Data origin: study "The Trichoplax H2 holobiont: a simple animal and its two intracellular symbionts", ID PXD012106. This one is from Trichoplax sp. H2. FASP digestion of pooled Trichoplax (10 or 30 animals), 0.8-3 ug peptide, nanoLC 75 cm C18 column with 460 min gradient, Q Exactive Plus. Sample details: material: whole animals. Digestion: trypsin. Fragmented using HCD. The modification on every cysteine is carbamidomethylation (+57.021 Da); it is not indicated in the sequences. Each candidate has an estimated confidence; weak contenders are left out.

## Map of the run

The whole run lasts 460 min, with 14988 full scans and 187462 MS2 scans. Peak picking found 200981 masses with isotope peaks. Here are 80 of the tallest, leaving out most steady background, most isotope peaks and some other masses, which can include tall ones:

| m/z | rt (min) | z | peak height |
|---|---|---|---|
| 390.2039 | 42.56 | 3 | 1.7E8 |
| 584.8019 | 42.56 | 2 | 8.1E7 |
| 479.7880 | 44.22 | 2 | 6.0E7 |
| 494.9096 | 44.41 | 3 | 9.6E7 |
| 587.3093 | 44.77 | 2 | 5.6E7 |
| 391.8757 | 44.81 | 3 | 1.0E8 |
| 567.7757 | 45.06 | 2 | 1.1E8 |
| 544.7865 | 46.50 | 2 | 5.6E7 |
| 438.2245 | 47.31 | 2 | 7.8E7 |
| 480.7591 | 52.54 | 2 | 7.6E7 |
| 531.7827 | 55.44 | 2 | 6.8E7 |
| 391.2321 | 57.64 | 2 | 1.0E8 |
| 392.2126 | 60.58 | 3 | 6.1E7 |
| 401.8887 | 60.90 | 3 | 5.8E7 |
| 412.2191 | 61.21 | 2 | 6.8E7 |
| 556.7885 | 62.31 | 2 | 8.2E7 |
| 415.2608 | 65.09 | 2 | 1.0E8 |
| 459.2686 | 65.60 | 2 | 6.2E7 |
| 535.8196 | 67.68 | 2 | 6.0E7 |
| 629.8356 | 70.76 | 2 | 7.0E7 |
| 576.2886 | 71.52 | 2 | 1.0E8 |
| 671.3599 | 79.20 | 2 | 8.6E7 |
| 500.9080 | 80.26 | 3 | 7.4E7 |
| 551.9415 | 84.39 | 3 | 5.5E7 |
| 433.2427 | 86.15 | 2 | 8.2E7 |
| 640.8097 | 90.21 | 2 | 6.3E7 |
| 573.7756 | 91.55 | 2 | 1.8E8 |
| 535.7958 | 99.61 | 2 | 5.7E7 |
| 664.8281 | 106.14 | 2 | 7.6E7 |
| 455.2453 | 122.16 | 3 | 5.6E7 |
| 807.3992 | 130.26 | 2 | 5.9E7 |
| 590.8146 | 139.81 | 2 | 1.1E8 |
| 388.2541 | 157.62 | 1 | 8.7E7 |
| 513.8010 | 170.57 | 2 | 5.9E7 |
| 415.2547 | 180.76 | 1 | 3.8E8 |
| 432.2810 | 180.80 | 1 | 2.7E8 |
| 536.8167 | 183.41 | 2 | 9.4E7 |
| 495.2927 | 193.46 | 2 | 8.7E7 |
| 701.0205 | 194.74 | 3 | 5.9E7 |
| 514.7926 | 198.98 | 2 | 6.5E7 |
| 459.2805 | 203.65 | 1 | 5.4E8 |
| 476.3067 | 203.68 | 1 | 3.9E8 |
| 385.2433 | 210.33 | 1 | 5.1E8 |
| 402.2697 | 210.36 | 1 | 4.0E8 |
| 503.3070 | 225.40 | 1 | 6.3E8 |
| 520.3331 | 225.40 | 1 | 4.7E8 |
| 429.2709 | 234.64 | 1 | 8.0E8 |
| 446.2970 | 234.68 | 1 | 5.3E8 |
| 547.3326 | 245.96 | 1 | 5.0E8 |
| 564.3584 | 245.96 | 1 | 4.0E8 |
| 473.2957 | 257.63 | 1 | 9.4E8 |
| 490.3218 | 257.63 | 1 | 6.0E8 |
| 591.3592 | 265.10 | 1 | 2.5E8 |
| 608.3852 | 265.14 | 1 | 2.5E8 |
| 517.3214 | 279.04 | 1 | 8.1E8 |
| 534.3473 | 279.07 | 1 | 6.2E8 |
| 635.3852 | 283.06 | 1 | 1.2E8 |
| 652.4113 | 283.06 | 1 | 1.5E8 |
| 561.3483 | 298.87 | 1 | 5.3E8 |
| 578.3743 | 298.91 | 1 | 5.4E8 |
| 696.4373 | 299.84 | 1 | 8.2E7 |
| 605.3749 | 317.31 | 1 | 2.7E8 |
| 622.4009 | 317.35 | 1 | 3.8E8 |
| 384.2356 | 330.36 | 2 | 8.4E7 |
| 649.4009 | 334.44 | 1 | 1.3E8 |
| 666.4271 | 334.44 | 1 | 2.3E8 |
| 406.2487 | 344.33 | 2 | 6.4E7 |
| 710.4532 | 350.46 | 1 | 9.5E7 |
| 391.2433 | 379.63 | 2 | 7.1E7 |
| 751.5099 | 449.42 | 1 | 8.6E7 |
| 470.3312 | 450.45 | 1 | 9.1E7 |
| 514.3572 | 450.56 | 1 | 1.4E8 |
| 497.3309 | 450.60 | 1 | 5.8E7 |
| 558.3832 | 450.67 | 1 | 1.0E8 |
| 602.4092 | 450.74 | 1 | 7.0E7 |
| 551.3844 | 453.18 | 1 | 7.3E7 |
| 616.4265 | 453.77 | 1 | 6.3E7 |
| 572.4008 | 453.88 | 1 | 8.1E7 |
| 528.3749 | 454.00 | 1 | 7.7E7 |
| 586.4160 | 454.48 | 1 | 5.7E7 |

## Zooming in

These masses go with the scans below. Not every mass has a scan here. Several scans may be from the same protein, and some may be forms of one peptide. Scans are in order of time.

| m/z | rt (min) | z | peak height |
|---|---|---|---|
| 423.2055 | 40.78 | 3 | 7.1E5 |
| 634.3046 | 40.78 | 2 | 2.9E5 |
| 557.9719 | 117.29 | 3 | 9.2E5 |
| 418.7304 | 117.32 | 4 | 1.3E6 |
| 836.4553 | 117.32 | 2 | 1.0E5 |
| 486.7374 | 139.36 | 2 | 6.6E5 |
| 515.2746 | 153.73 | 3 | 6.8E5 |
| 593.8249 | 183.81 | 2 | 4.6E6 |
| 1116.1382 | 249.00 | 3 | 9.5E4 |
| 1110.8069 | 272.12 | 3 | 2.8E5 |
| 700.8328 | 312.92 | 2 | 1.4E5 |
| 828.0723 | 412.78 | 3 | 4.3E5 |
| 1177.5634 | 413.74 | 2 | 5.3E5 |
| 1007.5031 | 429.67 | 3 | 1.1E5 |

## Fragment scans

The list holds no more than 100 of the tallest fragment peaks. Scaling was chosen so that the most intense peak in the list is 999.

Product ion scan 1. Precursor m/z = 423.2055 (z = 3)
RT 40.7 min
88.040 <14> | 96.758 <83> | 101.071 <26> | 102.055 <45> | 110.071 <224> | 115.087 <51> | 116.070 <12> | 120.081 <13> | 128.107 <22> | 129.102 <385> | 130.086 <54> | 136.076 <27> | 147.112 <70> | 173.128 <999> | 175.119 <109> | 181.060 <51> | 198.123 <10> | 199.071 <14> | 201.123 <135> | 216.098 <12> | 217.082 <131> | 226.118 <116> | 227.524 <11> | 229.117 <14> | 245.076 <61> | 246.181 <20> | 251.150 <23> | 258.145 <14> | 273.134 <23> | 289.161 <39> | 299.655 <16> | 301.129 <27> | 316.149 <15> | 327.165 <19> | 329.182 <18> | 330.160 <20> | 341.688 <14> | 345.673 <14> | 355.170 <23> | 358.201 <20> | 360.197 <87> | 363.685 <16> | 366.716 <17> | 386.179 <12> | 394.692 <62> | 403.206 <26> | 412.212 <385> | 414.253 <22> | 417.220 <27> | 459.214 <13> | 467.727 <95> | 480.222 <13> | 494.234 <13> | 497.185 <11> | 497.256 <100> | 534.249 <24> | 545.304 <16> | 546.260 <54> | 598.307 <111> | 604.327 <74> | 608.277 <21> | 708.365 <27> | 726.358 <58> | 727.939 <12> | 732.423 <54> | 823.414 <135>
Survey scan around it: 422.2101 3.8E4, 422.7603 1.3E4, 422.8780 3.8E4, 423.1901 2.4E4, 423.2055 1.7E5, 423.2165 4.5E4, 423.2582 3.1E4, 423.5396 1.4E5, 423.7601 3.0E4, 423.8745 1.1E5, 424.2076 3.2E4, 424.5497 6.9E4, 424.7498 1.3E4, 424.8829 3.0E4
Proposed peptides: {"SLDEPQTHANR": 0.99}
From: Hsp90 (TRIADDRAFT_57068, B3S0J1, Trichoplax adhaerens)
Interpreted peaks:
| m/z | ion |
|---|---|
| 88.040 | imm D |
| 101.071 | imm Q |
| 102.055 | imm E |
| 110.071 | imm H |
| 173.128 | a2 |
| 175.119 | y1 |
| 198.123 | internal PQ-28 |
| 201.123 | b2 |
| 217.082 | internal DE-28 |
| 226.118 | internal PQ |
| 229.117 | internal LD |
| 245.076 | internal DE |
| 289.161 | y2 |
| 299.655 | y5^2+ |
| 316.149 | b3 |
| 327.165 | internal PQT |
| 355.170 | y6-17^2+ |
| 360.197 | y3 |
| 363.685 | y6^2+ |
| 403.206 | y7-18^2+ |
| 412.212 | y7^2+ |
| 467.727 | y8-18^2+ |
| 497.256 | y4 |
| 534.249 | y9^2+ |
| 598.307 | y5 |
| 726.358 | y6 |
| 823.414 | y7 |

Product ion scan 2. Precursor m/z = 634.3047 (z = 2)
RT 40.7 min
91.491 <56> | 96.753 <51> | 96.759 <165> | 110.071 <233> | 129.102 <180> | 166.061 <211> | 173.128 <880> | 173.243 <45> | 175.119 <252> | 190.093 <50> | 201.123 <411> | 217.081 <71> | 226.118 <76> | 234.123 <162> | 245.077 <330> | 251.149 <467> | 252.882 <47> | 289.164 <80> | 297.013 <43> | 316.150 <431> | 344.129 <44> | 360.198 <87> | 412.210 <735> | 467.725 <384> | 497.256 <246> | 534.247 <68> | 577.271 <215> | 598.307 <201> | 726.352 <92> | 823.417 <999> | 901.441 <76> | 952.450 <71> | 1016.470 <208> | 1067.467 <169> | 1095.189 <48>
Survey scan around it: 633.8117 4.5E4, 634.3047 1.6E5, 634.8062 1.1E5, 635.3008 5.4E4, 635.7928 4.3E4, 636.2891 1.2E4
Same neutral mass as scan 1, at another charge and at about the same time. Recurring here: scan 1's y2, y3, y4, y5, y6, y7, y7^2+ and y9^2+.
Proposed peptides: {"SLDEPQTHANR": 0.99}
From: Hsp90 (TRIADDRAFT_57068, B3S0J1, Trichoplax adhaerens)
Interpreted peaks:
| m/z | ion |
|---|---|
| 110.071 | imm H |
| 173.128 | a2 |
| 175.119 | y1 |
| 201.123 | b2 |
| 217.081 | internal DE-28 |
| 226.118 | internal PQ |
| 245.077 | internal DE |
| 289.164 | y2 |
| 316.150 | b3 |
| 360.198 | y3 |
| 412.210 | y7^2+ |
| 467.725 | y8-18^2+ |
| 497.256 | y4 |
| 534.247 | y9^2+ |
| 598.307 | y5 |
| 726.352 | y6 |
| 823.417 | y7 |
| 952.450 | y8 |

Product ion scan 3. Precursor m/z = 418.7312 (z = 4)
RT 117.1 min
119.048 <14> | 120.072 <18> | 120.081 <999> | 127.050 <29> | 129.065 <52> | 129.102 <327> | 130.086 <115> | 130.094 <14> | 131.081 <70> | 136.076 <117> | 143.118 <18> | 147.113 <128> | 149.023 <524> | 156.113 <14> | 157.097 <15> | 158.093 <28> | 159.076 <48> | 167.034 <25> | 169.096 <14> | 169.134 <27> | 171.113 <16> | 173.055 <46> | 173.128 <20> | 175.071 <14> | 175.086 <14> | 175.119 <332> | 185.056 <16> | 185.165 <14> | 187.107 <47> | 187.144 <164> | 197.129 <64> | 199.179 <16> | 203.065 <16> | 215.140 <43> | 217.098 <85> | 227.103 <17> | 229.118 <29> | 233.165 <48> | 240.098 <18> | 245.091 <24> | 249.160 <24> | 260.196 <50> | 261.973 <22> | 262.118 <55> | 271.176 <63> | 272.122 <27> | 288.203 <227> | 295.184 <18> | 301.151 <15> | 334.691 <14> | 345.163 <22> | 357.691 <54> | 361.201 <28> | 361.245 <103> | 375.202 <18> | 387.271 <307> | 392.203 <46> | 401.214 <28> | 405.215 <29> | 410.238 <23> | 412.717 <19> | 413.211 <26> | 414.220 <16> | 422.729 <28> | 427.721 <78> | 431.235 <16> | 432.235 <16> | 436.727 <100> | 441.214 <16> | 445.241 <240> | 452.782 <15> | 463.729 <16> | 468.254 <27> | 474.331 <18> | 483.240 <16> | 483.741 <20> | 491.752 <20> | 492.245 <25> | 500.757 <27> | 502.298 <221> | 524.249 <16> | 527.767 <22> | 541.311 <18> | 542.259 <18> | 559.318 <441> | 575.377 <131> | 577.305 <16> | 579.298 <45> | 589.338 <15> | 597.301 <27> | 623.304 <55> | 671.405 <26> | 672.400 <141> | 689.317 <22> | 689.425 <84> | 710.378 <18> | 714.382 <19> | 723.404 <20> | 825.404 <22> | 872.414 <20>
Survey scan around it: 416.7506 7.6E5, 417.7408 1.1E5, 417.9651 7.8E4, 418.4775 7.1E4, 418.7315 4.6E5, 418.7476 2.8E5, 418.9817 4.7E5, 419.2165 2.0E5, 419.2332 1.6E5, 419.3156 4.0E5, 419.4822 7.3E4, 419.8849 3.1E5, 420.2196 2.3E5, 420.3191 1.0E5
Proposed peptides: {"KGDGKIDSAQLGDVLR": 0.99}
From: EF-hand domain-containing protein (TRIADDRAFT_60842, B3S9B3, Trichoplax adhaerens)
Interpreted peaks:
| m/z | ion |
|---|---|
| 158.093 | y1-17 |
| 169.096 | b2-17 |
| 175.119 | y1 |
| 271.176 | y2-17 |
| 272.122 | internal GDV |
| 288.203 | y2 |
| 301.151 | b3 |
| 357.691 | b7^2+ |
| 387.271 | y3 |
| 392.203 | b8-18^2+ |
| 401.214 | b8^2+ |
| 427.721 | b9-18^2+ |
| 436.727 | b9^2+ |
| 468.254 | b5-18 |
| 491.752 | b10-18^2+ |
| 492.245 | b10-17^2+ |
| 500.757 | b10^2+ |
| 502.298 | y4 |
| 541.311 | y5-18 |
| 559.318 | y5 |
| 672.400 | y6 |
| 714.382 | b7 |

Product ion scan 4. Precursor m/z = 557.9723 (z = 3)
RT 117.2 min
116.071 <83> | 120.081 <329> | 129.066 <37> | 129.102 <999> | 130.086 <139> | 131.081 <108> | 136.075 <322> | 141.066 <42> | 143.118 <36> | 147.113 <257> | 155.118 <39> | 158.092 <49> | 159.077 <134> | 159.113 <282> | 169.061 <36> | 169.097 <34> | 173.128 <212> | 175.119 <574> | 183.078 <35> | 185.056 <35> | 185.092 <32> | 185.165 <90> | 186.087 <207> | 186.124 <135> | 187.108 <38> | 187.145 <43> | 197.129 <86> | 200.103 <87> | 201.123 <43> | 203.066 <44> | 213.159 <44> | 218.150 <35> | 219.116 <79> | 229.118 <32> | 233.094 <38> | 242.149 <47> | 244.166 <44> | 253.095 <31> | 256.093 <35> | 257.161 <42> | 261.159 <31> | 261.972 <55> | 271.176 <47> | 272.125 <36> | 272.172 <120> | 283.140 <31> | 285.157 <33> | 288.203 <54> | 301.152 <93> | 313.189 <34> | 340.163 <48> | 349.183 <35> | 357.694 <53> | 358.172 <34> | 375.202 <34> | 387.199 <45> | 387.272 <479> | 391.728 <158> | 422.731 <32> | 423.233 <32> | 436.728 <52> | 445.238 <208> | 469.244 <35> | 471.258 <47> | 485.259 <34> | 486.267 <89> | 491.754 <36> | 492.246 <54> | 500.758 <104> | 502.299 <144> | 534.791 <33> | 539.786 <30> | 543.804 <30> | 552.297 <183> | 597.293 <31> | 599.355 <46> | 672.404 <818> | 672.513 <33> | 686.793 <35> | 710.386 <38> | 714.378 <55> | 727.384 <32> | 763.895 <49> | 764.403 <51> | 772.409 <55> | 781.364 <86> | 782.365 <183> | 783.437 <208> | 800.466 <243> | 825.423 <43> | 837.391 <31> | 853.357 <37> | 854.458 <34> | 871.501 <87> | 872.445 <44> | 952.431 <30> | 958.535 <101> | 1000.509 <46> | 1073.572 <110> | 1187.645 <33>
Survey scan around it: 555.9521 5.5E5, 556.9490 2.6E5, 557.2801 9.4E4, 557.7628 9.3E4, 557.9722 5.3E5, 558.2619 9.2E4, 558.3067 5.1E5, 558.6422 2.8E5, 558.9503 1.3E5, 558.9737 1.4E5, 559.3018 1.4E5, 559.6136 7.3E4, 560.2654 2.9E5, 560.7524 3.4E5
Same neutral mass as scan 3, at another charge and at about the same time. The peaks in common include that scan's b7^2+, b9^2+, b10^2+, y1, y2, y3, y4 and y6.
Proposed peptides: {"KGDGKIDSAQLGDVLR": 0.99}
From: EF-hand domain-containing protein (TRIADDRAFT_60842, B3S9B3, Trichoplax adhaerens)
Interpreted peaks:
| m/z | ion |
|---|---|
| 131.081 | internal SA-28 |
| 141.066 | internal SA-18 |
| 158.092 | y1-17 |
| 159.077 | internal SA |
| 169.097 | b2-17 |
| 175.119 | y1 |
| 185.056 | internal DS-18 |
| 185.165 | internal VL-28 |
| 186.124 | b2 |
| 200.103 | internal AQ |
| 201.123 | internal ID-28 |
| 203.066 | internal DS |
| 213.159 | internal VL |
| 229.118 | internal ID |
| 242.149 | internal QL |
| 271.176 | y2-17 |
| 272.125 | internal GDV |
| 283.140 | b3-18 |
| 288.203 | y2 |
| 301.152 | b3 |
| 313.189 | internal AQL |
| 340.163 | b4-18 |
| 349.183 | b7-17^2+ |
| 357.694 | b7^2+ |
| 358.172 | b4 |
| 387.272 | y3 |
| 391.728 | y7-18^2+ |
| 436.728 | b9^2+ |
| 469.244 | b5-17 |
| 471.258 | y9-17^2+ |
| 486.267 | b5 |
| 491.754 | b10-18^2+ |
| 492.246 | b10-17^2+ |
| 500.758 | b10^2+ |
| 502.299 | y4 |
| 552.297 | prec-17^3+ |
| 599.355 | b6 |
| 672.404 | y6 |
| 714.378 | b7 |
| 763.895 | y15-17^2+ |
| 764.403 | y15-17^2+ isotope |
| 772.409 | y15^2+ |
| 783.437 | y7-17 |
| 800.466 | y7 |
| 871.501 | y8 |
| 872.445 | b9 |
| 958.535 | y9 |
| 1000.509 | b10 |
| 1073.572 | y10 |

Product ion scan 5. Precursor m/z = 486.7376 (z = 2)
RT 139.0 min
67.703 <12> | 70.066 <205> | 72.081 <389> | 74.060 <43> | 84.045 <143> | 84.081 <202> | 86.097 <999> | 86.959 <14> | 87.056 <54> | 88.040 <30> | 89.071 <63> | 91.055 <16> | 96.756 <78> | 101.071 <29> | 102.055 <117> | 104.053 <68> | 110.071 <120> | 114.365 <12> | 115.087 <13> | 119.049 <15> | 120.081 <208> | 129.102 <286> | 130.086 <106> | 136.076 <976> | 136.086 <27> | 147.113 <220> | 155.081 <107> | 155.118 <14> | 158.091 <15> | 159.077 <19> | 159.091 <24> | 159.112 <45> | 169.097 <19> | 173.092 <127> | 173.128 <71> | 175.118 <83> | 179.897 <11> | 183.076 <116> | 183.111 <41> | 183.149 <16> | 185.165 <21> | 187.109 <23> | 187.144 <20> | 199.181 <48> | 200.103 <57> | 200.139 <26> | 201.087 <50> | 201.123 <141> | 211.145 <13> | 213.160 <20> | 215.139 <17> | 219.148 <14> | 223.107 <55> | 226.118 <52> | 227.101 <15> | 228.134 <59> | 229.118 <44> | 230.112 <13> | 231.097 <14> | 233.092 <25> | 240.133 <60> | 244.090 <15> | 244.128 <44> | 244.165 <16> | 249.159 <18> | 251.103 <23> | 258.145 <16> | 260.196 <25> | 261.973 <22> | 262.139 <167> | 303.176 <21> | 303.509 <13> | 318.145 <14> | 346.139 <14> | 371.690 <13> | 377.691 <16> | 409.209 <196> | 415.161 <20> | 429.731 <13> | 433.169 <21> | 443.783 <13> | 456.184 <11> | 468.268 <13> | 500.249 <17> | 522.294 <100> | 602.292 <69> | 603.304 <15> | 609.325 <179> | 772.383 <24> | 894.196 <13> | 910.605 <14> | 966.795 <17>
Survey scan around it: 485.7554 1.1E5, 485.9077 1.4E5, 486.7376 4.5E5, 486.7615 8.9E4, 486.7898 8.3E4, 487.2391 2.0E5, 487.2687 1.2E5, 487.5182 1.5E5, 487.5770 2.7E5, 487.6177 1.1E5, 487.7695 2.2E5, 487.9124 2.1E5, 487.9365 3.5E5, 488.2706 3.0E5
Proposed peptides: {"EAYSLFDK": 0.99}
From: EF-hand domain-containing protein (TRIADDRAFT_60842, B3S9B3, Trichoplax adhaerens)
Interpreted peaks:
| m/z | ion |
|---|---|
| 84.045 | imm E-18 |
| 84.081 | imm K-17 |
| 86.097 | imm L/I |
| 88.040 | imm D |
| 102.055 | a1 |
| 120.081 | imm F |
| 129.102 | y1-18 |
| 130.086 | y1-17 |
| 136.076 | imm Y |
| 147.113 | y1 |
| 173.092 | a2 |
| 173.128 | internal SL-28 |
| 183.076 | b2-18 |
| 183.111 | internal SL-18 |
| 201.087 | b2 |
| 201.123 | internal SL |
| 223.107 | internal YS-28 |
| 233.092 | internal YS-18 |
| 244.128 | y2-18 |
| 251.103 | internal YS |
| 262.139 | y2 |
| 346.139 | b3-18 |
| 377.691 | y6-18^2+ |
| 409.209 | y3 |
| 433.169 | b4-18 |
| 522.294 | y4 |
| 609.325 | y5 |
| 772.383 | y6 |

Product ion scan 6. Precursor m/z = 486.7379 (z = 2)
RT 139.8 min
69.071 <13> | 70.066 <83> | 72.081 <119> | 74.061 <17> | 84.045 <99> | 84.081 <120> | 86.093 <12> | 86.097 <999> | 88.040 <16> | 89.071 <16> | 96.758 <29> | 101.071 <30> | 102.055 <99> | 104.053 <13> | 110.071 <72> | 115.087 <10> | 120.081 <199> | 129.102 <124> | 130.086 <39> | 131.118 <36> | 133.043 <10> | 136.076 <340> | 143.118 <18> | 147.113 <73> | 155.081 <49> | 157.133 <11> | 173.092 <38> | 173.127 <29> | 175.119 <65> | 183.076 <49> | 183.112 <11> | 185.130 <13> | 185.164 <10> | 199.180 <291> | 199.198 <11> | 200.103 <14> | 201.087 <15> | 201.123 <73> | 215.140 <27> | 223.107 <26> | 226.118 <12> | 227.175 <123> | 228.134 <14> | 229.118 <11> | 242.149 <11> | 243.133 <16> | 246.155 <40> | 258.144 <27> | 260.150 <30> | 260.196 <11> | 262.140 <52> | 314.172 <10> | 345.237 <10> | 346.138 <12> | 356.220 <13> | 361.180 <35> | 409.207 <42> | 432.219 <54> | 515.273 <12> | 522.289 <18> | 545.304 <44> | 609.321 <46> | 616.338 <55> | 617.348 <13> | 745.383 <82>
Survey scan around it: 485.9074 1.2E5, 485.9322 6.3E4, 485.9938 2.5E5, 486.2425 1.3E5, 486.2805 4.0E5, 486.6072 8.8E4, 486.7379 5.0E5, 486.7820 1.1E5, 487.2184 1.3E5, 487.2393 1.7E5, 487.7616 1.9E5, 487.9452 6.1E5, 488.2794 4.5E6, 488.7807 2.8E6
The same precursor as scan 5. The peaks in common include that scan's b2, y1, y2, y3, y4 and y5.
Proposed peptides: {"EAYSLFDK": 0.99}
From: EF-hand domain-containing protein (TRIADDRAFT_60842, B3S9B3, Trichoplax adhaerens)
Interpreted peaks:
| m/z | ion |
|---|---|
| 84.045 | imm E-18 |
| 84.081 | imm K-17 |
| 86.097 | imm L/I |
| 88.040 | imm D |
| 102.055 | a1 |
| 120.081 | imm F |
| 129.102 | y1-18 |
| 130.086 | y1-17 |
| 136.076 | imm Y |
| 147.113 | y1 |
| 173.092 | a2 |
| 173.127 | internal SL-28 |
| 183.076 | b2-18 |
| 183.112 | internal SL-18 |
| 201.087 | b2 |
| 201.123 | internal SL |
| 262.140 | y2 |
| 346.138 | b3-18 |
| 409.207 | y3 |
| 522.289 | y4 |
| 609.321 | y5 |
Probably co-isolated: LLEALAGER/2 at m/z 486.28, with y1 175.119, b2 227.175, b3 356.220, y3 361.180, y4 432.219, y5 545.304, y6 616.338, y7 745.383

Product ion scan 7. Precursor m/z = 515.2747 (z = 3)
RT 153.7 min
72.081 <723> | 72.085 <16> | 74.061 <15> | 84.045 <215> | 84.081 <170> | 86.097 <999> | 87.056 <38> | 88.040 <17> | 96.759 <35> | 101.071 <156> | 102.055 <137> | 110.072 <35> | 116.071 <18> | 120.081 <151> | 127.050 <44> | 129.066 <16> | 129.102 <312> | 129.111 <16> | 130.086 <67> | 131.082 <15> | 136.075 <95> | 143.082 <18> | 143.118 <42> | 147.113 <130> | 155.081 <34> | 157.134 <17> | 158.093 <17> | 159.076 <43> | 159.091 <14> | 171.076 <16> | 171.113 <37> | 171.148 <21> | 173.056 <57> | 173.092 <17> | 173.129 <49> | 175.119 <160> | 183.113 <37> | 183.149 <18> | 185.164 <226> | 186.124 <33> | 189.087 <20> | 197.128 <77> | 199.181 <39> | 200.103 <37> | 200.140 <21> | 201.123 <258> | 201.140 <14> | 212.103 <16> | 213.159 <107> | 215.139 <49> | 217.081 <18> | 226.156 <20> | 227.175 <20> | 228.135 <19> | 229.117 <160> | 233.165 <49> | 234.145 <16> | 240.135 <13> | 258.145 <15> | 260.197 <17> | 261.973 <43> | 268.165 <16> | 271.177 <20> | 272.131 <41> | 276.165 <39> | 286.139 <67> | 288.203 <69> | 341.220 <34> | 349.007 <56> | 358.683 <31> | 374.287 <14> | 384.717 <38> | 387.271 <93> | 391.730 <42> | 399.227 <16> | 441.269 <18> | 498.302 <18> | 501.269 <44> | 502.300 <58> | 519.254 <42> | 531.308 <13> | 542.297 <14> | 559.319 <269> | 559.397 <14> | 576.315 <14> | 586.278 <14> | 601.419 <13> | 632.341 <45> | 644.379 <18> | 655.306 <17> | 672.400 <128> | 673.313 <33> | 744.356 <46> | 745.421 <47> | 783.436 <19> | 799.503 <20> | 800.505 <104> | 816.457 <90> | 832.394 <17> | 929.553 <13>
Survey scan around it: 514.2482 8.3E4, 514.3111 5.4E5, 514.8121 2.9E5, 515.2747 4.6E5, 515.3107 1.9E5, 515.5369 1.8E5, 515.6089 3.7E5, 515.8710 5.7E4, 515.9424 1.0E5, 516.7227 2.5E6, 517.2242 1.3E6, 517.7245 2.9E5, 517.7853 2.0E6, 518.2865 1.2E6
Against scan 4, this peptide measures about 128.09 Da lighter. Recurring here: scan 4's y1, y2, y3, y4 and y6. Shifted by that mass: scan 4's b3 to 173.056 (b2 here), b7 to 586.278 (b6 here), b9 to 744.356 (b8 here).
Proposed peptides: {"GDGKIDSAQLGDVLR": 0.99}
From: EF-hand domain-containing protein (TRIADDRAFT_60842, B3S9B3, Trichoplax adhaerens)
Interpreted peaks:
| m/z | ion |
|---|---|
| 72.081 | imm V |
| 84.045 | imm Q-17 |
| 84.081 | imm K-17 |
| 86.097 | imm L/I |
| 88.040 | imm D |
| 101.071 | imm Q |
| 158.093 | y1-17 |
| 171.076 | b4-17^2+ |
| 173.056 | b2 |
| 175.119 | y1 |
| 271.177 | y2-17 |
| 286.139 | internal LGD |
| 288.203 | y2 |
| 387.271 | y3 |
| 391.730 | y7-18^2+ |
| 502.300 | y4 |
| 542.297 | y5-17 |
| 559.319 | y5 |
| 586.278 | b6 |
| 655.306 | b7-18 |
| 672.400 | y6 |
| 673.313 | b7 |
| 744.356 | b8 |
| 783.436 | y7-17 |

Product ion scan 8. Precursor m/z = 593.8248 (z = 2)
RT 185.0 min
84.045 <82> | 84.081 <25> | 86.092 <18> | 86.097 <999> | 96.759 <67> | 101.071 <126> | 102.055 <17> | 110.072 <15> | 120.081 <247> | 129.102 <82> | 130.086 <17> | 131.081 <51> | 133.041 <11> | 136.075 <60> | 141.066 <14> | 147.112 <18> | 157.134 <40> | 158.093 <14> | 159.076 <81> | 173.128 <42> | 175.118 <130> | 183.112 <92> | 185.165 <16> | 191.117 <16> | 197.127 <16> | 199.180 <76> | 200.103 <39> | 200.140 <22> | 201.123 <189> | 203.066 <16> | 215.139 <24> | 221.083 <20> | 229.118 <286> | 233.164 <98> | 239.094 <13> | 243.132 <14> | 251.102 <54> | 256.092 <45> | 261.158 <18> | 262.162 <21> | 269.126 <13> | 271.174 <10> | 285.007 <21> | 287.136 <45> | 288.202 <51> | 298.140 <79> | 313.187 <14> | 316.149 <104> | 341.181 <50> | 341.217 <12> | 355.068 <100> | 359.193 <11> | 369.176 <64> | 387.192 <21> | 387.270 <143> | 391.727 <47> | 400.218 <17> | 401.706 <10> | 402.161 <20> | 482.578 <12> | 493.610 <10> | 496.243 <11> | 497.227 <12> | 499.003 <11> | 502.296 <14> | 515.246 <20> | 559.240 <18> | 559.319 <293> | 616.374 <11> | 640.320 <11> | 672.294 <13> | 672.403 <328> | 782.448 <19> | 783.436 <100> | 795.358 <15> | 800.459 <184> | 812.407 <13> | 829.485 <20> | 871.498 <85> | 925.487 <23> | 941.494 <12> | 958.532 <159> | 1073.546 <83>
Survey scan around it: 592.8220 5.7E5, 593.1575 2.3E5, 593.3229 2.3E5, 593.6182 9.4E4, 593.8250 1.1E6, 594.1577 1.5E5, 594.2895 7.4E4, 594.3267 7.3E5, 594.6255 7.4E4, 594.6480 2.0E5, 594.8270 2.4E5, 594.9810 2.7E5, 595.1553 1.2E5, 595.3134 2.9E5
Relative to scan 7, the neutral mass is about 357.17 Da lighter. Shared peaks include that scan's y1, y2, y3, y4, y5 and y6. Moved by the same mass: that scan's b6 to 229.118 (b2 here), b7 to 316.149 (b3 here).
Proposed peptides: {"IDSAQLGDVLR": 0.99}
From: EF-hand domain-containing protein (TRIADDRAFT_60842, B3S9B3, Trichoplax adhaerens)
Interpreted peaks:
| m/z | ion |
|---|---|
| 84.045 | imm Q-17 |
| 86.097 | imm L/I |
| 101.071 | imm Q |
| 131.081 | internal SA-28 |
| 141.066 | internal SA-18 |
| 158.093 | y1-17 |
| 159.076 | internal SA |
| 175.118 | y1 |
| 200.103 | internal AQ |
| 201.123 | a2 |
| 203.066 | internal DS |
| 229.118 | b2 |
| 269.126 | internal SAQ-18 |
| 271.174 | y2-17 |
| 287.136 | internal SAQ |
| 288.202 | y2 |
| 298.140 | b3-18 |
| 313.187 | internal AQL |
| 316.149 | b3 |
| 369.176 | b4-18 |
| 387.270 | y3 |
| 391.727 | y7-18^2+ |
| 400.218 | internal SAQL |
| 402.161 | internal DSAQ |
| 502.296 | y4 |
| 515.246 | b5 |
| 559.319 | y5 |
| 672.403 | y6 |
| 782.448 | y7-18 |
| 783.436 | y7-17 |
| 800.459 | y7 |
| 871.498 | y8 |
| 941.494 | y9-17 |
| 958.532 | y9 |
| 1073.546 | y10 |

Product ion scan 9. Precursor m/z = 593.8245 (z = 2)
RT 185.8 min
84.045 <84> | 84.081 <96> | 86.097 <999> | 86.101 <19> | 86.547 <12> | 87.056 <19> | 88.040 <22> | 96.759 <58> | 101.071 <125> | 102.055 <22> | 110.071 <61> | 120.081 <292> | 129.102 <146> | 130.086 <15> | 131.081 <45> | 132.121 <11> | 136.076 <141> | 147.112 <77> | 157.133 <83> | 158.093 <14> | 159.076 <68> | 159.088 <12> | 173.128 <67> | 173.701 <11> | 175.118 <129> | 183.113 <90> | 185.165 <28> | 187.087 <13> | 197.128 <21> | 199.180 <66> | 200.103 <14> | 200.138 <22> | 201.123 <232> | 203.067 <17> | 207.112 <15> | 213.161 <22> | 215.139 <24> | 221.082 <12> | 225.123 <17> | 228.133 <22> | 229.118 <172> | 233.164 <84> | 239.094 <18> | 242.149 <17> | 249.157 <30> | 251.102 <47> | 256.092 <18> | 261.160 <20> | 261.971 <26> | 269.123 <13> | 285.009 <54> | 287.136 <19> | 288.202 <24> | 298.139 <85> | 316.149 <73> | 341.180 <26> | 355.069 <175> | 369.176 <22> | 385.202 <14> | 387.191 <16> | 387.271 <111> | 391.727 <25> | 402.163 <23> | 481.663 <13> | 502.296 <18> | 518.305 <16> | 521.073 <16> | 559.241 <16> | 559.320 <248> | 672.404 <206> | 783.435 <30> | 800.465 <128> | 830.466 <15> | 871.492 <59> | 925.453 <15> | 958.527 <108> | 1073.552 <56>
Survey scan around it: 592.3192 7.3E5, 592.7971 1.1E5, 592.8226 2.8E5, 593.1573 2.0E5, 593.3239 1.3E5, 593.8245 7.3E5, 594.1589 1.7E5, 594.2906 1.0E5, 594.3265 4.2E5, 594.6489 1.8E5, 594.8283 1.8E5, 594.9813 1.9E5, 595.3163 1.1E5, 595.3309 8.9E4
Same precursor as scan 8. Shared peaks include that scan's y3, y4, y5, y6, y7, y8, y9 and y10.
Proposed peptides: {"IDSAQLGDVLR": 0.99}
From: EF-hand domain-containing protein (TRIADDRAFT_60842, B3S9B3, Trichoplax adhaerens)
Interpreted peaks:
| m/z | ion |
|---|---|
| 84.045 | imm Q-17 |
| 86.097 | imm L/I |
| 88.040 | imm D |
| 101.071 | imm Q |
| 131.081 | internal SA-28 |
| 158.093 | y1-17 |
| 159.076 | internal SA |
| 175.118 | y1 |
| 185.165 | internal VL-28 |
| 200.103 | internal AQ |
| 201.123 | a2 |
| 203.067 | internal DS |
| 213.161 | internal VL |
| 229.118 | b2 |
| 242.149 | internal QL |
| 269.123 | internal SAQ-18 |
| 287.136 | internal SAQ |
| 288.202 | y2 |
| 298.139 | b3-18 |
| 316.149 | b3 |
| 369.176 | b4-18 |
| 387.191 | b4 |
| 387.271 | y3 |
| 391.727 | y7-18^2+ |
| 402.163 | internal DSAQ |
| 502.296 | y4 |
| 559.320 | y5 |
| 672.404 | y6 |
| 783.435 | y7-17 |
| 800.465 | y7 |
| 871.492 | y8 |
| 958.527 | y9 |
| 1073.552 | y10 |

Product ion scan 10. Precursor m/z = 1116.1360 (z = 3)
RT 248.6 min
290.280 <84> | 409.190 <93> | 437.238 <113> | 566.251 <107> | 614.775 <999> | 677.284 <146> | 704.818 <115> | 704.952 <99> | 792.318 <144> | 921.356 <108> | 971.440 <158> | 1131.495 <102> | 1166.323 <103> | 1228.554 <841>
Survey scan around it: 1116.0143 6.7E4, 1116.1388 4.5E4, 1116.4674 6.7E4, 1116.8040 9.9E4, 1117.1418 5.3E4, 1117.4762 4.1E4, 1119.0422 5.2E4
Proposed peptides: {"LGLGVDDDDAPAESAEASEEM(ox)PPLEDNDDASR": 0.60, "anything else": 0.40}
From: Hsp90 (TRIADDRAFT_57068, B3S0J1, Trichoplax adhaerens), if the peptide is right
Interpreted peaks:
| m/z | ion |
|---|---|
| 437.238 | internal PPLE |
| 566.251 | y10^2+ |
| 614.775 | y11^2+ |
| 677.284 | y6 |
| 792.318 | y7 |
| 921.356 | y8 |
| 971.440 | b10 |
| 1131.495 | y10 |
| 1228.554 | y11 |

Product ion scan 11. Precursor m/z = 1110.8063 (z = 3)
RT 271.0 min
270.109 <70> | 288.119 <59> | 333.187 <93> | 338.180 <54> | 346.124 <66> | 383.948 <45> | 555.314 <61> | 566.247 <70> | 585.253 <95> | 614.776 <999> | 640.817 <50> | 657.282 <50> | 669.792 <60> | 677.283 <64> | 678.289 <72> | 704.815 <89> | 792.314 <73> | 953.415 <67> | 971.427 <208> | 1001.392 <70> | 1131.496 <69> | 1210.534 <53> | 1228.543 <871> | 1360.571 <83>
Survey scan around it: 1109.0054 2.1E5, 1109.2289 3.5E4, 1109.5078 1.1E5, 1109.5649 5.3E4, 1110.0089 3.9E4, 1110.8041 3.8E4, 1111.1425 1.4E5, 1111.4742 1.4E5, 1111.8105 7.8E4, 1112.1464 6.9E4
Proposed peptides: {"LGLGVDDDDAPAESAEASEEMPPLEDNDDASR": 0.60, "anything else": 0.40}
From: Hsp90 (TRIADDRAFT_57068, B3S0J1, Trichoplax adhaerens), if the peptide is right
Interpreted peaks:
| m/z | ion |
|---|---|
| 270.109 | internal AES-18 |
| 288.119 | internal AES |
| 333.187 | y3 |
| 346.124 | internal SEE |
| 555.314 | b6 |
| 566.247 | y10^2+ |
| 585.253 | internal PAESAE |
| 614.776 | y11^2+ |
| 677.283 | y6 |
| 792.314 | y7 |
| 953.415 | b10-18 |
| 971.427 | b10 |
| 1131.496 | y10 |
| 1210.534 | y11-18 |
| 1228.543 | y11 |

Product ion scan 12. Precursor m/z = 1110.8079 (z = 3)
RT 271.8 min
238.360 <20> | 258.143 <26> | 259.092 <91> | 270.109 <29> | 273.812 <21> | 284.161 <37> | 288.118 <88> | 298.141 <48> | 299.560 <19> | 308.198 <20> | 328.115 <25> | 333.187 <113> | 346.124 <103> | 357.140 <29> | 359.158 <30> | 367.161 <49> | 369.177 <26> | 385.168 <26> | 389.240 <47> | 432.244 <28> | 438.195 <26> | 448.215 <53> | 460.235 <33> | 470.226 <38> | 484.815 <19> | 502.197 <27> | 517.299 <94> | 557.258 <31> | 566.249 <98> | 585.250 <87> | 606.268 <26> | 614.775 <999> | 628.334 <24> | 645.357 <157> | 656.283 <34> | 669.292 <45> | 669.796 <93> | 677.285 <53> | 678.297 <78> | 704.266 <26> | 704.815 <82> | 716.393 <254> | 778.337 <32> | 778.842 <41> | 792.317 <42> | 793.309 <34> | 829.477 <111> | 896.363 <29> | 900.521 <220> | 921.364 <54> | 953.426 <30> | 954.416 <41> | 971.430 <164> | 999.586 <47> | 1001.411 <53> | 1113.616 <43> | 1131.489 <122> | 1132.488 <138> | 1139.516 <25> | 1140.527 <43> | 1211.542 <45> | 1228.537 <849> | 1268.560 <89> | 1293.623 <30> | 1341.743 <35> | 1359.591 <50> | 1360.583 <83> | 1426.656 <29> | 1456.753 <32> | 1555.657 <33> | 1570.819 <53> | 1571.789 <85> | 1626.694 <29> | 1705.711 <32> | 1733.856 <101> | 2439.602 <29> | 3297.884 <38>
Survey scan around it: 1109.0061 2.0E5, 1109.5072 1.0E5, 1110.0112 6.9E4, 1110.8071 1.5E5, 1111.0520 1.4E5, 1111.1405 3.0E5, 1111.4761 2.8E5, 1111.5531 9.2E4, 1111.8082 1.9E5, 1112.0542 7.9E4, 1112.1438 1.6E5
Proposed peptides: {"LGLGVDDDDAPAESAEASEEMPPLEDNDDASR": 0.90}
From: Hsp90 (TRIADDRAFT_57068, B3S0J1, Trichoplax adhaerens)
Interpreted peaks:
| m/z | ion |
|---|---|
| 259.092 | internal EE |
| 270.109 | internal AES-18 |
| 288.118 | internal AES |
| 298.141 | internal PAE |
| 308.198 | internal PPL |
| 328.115 | internal SEE-18 |
| 333.187 | y3 |
| 346.124 | internal SEE |
| 359.158 | internal AESA |
| 369.177 | internal APAE |
| 385.168 | internal PAES |
| 448.215 | y4 |
| 566.249 | y10^2+ |
| 585.250 | internal PAESAE |
| 606.268 | y11-17^2+ |
| 614.775 | y11^2+ |
| 677.285 | y6 |
| 792.317 | y7 |
| 921.364 | y8 |
| 953.426 | b10-18 |
| 971.430 | b10 |
| 1131.489 | y10 |
| 1132.488 | y10 isotope |
| 1139.516 | b12 |
| 1228.537 | y11 |
| 1268.560 | b13 |
| 1359.591 | y12 |
| 1555.657 | b16 |
| 1626.694 | b17 |
Probably co-isolated: TSIDAYDNLDNVALAQQLEK/2 at m/z 1111.05, with y3 389.240, y4 517.299, y5 645.357, y6 716.393, y7 829.477, y9 999.586, y12 1341.743

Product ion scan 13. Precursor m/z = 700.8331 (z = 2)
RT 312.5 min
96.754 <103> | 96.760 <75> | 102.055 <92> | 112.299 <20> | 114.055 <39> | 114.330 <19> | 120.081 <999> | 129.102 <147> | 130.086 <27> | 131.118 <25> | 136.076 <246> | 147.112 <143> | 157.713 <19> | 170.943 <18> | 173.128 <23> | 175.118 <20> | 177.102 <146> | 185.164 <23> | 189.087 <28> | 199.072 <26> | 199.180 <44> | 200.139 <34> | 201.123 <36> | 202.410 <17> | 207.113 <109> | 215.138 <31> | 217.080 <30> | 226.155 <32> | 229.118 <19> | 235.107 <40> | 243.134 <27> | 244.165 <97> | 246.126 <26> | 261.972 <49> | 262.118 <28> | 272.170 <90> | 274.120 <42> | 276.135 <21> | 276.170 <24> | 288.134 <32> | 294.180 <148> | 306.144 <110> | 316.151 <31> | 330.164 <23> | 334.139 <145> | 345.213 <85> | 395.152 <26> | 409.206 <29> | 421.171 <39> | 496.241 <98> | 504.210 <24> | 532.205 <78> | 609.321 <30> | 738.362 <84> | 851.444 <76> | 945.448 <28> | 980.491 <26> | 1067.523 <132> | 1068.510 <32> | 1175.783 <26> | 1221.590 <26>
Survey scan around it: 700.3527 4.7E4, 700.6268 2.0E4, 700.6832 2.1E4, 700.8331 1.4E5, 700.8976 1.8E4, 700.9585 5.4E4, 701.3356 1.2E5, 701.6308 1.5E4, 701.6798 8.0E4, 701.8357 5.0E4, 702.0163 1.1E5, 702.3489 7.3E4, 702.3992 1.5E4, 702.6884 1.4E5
Proposed peptides: {"(ac)-SGFSEIEISDFK": 0.99}
From: EF-hand domain-containing protein (TRIADDRAFT_60842, B3S9B3, Trichoplax adhaerens)
Interpreted peaks:
| m/z | ion |
|---|---|
| 102.055 | a1 |
| 120.081 | imm F |
| 129.102 | y1-18 |
| 130.086 | y1-17 |
| 147.112 | y1 |
| 173.128 | internal IS-28 |
| 189.087 | internal SE-28 |
| 199.072 | internal SE-18 |
| 201.123 | internal IS |
| 207.113 | internal FS-28 |
| 215.138 | internal EI-28 |
| 217.080 | internal SE |
| 235.107 | internal FS |
| 243.134 | internal EI |
| 276.170 | y2-18 |
| 294.180 | y2 |
| 306.144 | a3 |
| 316.151 | internal ISD |
| 330.164 | internal SEI |
| 334.139 | b3 |
| 409.206 | y3 |
| 421.171 | b4 |
| 496.241 | y4 |
| 532.205 | b5-18 |
| 609.321 | y5 |
| 738.362 | y6 |
| 851.444 | y7 |
| 980.491 | y8 |
| 1067.523 | y9 |

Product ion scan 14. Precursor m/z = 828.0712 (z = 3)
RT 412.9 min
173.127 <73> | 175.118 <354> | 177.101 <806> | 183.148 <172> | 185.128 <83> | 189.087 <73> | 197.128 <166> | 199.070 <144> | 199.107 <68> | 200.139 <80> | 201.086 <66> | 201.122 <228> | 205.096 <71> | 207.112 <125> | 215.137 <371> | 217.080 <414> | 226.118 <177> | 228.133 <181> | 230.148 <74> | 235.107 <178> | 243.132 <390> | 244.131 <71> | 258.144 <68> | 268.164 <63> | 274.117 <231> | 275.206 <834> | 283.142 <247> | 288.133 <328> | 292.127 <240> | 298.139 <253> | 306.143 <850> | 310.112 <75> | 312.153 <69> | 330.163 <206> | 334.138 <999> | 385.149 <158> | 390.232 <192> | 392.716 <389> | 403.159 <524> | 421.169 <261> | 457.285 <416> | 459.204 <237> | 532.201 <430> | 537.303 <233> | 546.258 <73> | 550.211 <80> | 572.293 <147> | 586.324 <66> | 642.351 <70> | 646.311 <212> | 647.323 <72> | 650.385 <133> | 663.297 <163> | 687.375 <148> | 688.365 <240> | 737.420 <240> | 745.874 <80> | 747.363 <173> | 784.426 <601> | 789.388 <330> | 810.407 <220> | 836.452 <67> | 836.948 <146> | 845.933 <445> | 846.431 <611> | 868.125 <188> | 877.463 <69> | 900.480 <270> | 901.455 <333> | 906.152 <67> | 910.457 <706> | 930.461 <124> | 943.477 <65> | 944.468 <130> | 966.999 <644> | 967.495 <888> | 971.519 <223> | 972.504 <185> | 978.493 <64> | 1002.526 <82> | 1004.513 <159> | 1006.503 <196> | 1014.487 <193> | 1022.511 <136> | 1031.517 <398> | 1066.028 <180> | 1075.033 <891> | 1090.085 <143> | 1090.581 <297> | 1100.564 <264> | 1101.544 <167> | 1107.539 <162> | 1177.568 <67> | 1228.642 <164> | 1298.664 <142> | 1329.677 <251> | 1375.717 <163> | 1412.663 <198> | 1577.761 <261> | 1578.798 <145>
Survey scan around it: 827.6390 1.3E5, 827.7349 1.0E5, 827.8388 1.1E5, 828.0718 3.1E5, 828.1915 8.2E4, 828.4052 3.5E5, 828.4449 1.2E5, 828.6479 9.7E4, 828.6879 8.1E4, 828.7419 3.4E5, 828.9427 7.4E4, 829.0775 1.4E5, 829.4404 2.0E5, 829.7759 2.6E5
Compared with scan 13, the neutral mass is about 1081.54 Da heavier. The peaks in common include that scan's b3 and b4. Shifted by that mass: scan 13's y1 to 1228.642 (y10 here), y2 to 1375.717 (y11 here), y4 to 1577.761 (y13 here).
Proposed peptides: {"(ac)-SGFSEIEISDFKEAYSLFDKK": 0.99}
From: EF-hand domain-containing protein (TRIADDRAFT_60842, B3S9B3, Trichoplax adhaerens)
Interpreted peaks:
| m/z | ion |
|---|---|
| 173.127 | internal IS-28 |
| 177.101 | internal GF-28 |
| 189.087 | internal SE-28 |
| 199.070 | internal SE-18 |
| 201.086 | internal EA |
| 201.122 | internal IS |
| 205.096 | internal GF |
| 207.112 | internal FS-28 |
| 215.137 | internal EI-28 |
| 217.080 | internal SE |
| 230.148 | internal KE-28 |
| 235.107 | internal FS |
| 243.132 | internal EI |
| 258.144 | internal KE |
| 274.117 | internal GFS-18 |
| 275.206 | y2 |
| 292.127 | internal GFS |
| 306.143 | a3 |
| 312.153 | internal SEI-18 |
| 330.163 | internal SEI |
| 334.138 | b3 |
| 390.232 | y3 |
| 403.159 | b4-18 |
| 421.169 | b4 |
| 459.204 | internal SEIE |
| 532.201 | b5-18 |
| 537.303 | y4 |
| 550.211 | b5 |
| 650.385 | y5 |
| 663.297 | b6 |
| 688.365 | y11^2+ |
| 737.420 | y6 |
| 745.874 | y12^2+ |
| 789.388 | y13^2+ |
| 845.933 | y14^2+ |
| 846.431 | y14^2+ isotope |
| 900.480 | y7 |
| 901.455 | y15-18^2+ |
| 910.457 | y15^2+ |
| 966.999 | y16^2+ |
| 967.495 | y16^2+ isotope |
| 971.519 | y8 |
| 1022.511 | y17-18^2+ |
| 1031.517 | y17^2+ |
| 1066.028 | y18-18^2+ |
| 1075.033 | y18^2+ |
| 1100.564 | y9 |
| 1228.642 | y10 |
| 1375.717 | y11 |
| 1577.761 | y13 |

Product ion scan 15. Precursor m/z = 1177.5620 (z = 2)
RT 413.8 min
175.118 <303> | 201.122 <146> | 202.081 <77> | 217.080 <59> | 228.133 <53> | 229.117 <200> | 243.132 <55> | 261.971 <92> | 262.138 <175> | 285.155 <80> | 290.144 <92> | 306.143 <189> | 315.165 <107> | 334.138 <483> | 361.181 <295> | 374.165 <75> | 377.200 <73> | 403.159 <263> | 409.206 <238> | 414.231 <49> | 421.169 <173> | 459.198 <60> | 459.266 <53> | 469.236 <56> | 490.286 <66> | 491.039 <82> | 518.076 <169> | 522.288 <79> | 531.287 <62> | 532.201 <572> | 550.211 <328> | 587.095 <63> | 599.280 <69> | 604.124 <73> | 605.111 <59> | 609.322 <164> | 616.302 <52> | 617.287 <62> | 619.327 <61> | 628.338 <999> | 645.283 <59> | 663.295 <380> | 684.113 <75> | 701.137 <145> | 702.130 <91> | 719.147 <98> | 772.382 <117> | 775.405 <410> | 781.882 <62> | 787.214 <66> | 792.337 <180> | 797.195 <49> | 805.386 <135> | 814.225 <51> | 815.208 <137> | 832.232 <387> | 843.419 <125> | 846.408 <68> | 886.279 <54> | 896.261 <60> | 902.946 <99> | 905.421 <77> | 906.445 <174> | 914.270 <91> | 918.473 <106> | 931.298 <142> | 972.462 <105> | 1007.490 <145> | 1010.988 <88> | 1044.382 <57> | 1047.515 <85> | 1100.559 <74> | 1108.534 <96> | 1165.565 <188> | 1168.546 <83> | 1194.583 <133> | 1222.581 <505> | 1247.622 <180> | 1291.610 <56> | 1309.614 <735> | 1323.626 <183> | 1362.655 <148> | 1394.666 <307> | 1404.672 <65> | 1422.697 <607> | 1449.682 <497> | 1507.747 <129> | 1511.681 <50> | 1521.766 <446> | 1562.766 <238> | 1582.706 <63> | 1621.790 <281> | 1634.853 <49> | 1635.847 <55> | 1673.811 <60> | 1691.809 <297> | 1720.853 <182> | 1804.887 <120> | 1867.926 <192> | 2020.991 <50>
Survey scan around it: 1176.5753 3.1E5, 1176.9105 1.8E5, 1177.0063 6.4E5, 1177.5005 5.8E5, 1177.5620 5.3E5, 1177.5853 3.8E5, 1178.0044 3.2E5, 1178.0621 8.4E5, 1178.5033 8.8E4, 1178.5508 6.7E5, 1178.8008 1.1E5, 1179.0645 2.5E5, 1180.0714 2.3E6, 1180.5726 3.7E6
Compared with scan 14, the neutral mass is about 128.08 Da lighter. Recurring here: that scan's b3, b4, b5 and b6. Moved by the same mass: scan 14's y7 to 772.382 (y6 here), y8 to 843.419 (y7 here), y9 to 972.462 (y8 here), y10 to 1100.559 (y9 here), y11 to 1247.622 (y10 here).
Proposed peptides: {"(ac)-SGFSEIEISDFKEAYSLFDK": 0.99}
From: EF-hand domain-containing protein (TRIADDRAFT_60842, B3S9B3, Trichoplax adhaerens)
Interpreted peaks:
| m/z | ion |
|---|---|
| 262.138 | y2 |
| 306.143 | a3 |
| 334.138 | b3 |
| 403.159 | b4-18 |
| 409.206 | y3 |
| 421.169 | b4 |
| 522.288 | y4 |
| 532.201 | b5-18 |
| 550.211 | b5 |
| 609.322 | y5 |
| 645.283 | b6-18 |
| 663.295 | b6 |
| 772.382 | y6 |
| 781.882 | y13^2+ |
| 792.337 | b7 |
| 843.419 | y7 |
| 846.408 | y14^2+ |
| 902.946 | y15^2+ |
| 905.421 | b8 |
| 972.462 | y8 |
| 1010.988 | y17^2+ |
| 1100.559 | y9 |
| 1168.546 | prec-18^2+ |
| 1247.622 | y10 |
| 1362.655 | y11 |
| 1449.682 | y12 |
| 1511.681 | b13 |
| 1562.766 | y13 |
| 1582.706 | b14 |
| 1673.811 | y14-18 |
| 1691.809 | y14 |
| 1804.887 | y15 |
Probably co-isolated: TTNGLFVNLAEFELGEELTEK/2 at m/z 1177.59, with b4 374.165, y3 377.200, y4 490.286, y5 619.327, y7 805.386, y8 918.473, y9 1047.515, y10 1194.583, y11 1323.626, y12 1394.666, y13 1507.747, y14 1621.790, y15 1720.853, y16 1867.926

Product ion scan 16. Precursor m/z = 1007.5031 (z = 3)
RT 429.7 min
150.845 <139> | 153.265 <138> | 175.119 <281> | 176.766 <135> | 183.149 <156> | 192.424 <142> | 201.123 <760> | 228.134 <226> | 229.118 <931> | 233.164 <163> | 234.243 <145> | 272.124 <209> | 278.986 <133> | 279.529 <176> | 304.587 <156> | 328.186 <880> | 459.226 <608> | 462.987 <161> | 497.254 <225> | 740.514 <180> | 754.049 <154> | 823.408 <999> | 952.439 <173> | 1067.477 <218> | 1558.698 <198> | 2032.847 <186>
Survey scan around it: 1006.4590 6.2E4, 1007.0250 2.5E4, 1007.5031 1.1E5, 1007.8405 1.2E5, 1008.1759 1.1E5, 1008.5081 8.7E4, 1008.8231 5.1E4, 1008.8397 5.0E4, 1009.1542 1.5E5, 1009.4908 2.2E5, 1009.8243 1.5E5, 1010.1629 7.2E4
Relative to scan 2, the neutral mass is about 1752.89 Da heavier. The peaks in common include scan 2's y1, y4, y7 and y8.
Proposed peptides: {"DLVMLLYETALLSSGFSLDEPQTHANR": 0.90}
From: Hsp90 (TRIADDRAFT_57068, B3S0J1, Trichoplax adhaerens)
Interpreted peaks:
| m/z | ion |
|---|---|
| 175.119 | y1 |
| 201.123 | a2 |
| 229.118 | b2 |
| 328.186 | b3 |
| 459.226 | b4 |
| 497.254 | y4 |
| 823.408 | y7 |
| 952.439 | y8 |
| 1067.477 | y9 |
| 1558.698 | y14 |

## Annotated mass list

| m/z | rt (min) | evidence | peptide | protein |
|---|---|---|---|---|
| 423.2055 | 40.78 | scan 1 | SLDEPQTHANR | Hsp90 (B3S0J1) |
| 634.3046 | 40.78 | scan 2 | SLDEPQTHANR | Hsp90 (B3S0J1) |
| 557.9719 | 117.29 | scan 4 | KGDGKIDSAQLGDVLR | EF-hand domain-containing protein (B3S9B3) |
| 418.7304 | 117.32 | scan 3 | KGDGKIDSAQLGDVLR | EF-hand domain-containing protein (B3S9B3) |
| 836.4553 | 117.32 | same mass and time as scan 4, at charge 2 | KGDGKIDSAQLGDVLR | EF-hand domain-containing protein (B3S9B3) |
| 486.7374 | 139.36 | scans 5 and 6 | EAYSLFDK | EF-hand domain-containing protein (B3S9B3) |
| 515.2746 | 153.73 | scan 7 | GDGKIDSAQLGDVLR | EF-hand domain-containing protein (B3S9B3) |
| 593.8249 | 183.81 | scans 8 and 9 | IDSAQLGDVLR | EF-hand domain-containing protein (B3S9B3) |
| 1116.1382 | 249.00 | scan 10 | LGLGVDDDDAPAESAEASEEM(ox)PPLEDNDDASR (uncertain) | Hsp90 (B3S0J1), if the peptide is right |
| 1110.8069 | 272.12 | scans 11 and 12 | LGLGVDDDDAPAESAEASEEMPPLEDNDDASR | Hsp90 (B3S0J1) |
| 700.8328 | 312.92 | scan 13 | (ac)-SGFSEIEISDFK | EF-hand domain-containing protein (B3S9B3) |
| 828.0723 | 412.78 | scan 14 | (ac)-SGFSEIEISDFKEAYSLFDKK | EF-hand domain-containing protein (B3S9B3) |
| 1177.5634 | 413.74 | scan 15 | (ac)-SGFSEIEISDFKEAYSLFDK | EF-hand domain-containing protein (B3S9B3) |
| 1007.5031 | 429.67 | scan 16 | DLVMLLYETALLSSGFSLDEPQTHANR | Hsp90 (B3S0J1) |

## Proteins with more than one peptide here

- Scans 1, 2, 12 and 16: 3 peptides of Hsp90 (TRIADDRAFT_57068, B3S0J1, Trichoplax adhaerens). These scans cover residues 653-679 and 686-717 of its 722 residues. Scans 10 and 11 may belong here too.
- Scans 3, 4, 5, 6, 7, 8, 9, 13, 14 and 15: 7 peptides of EF-hand domain-containing protein (TRIADDRAFT_60842, B3S9B3, Trichoplax adhaerens). These scans cover residues 2-37 of its 149 residues.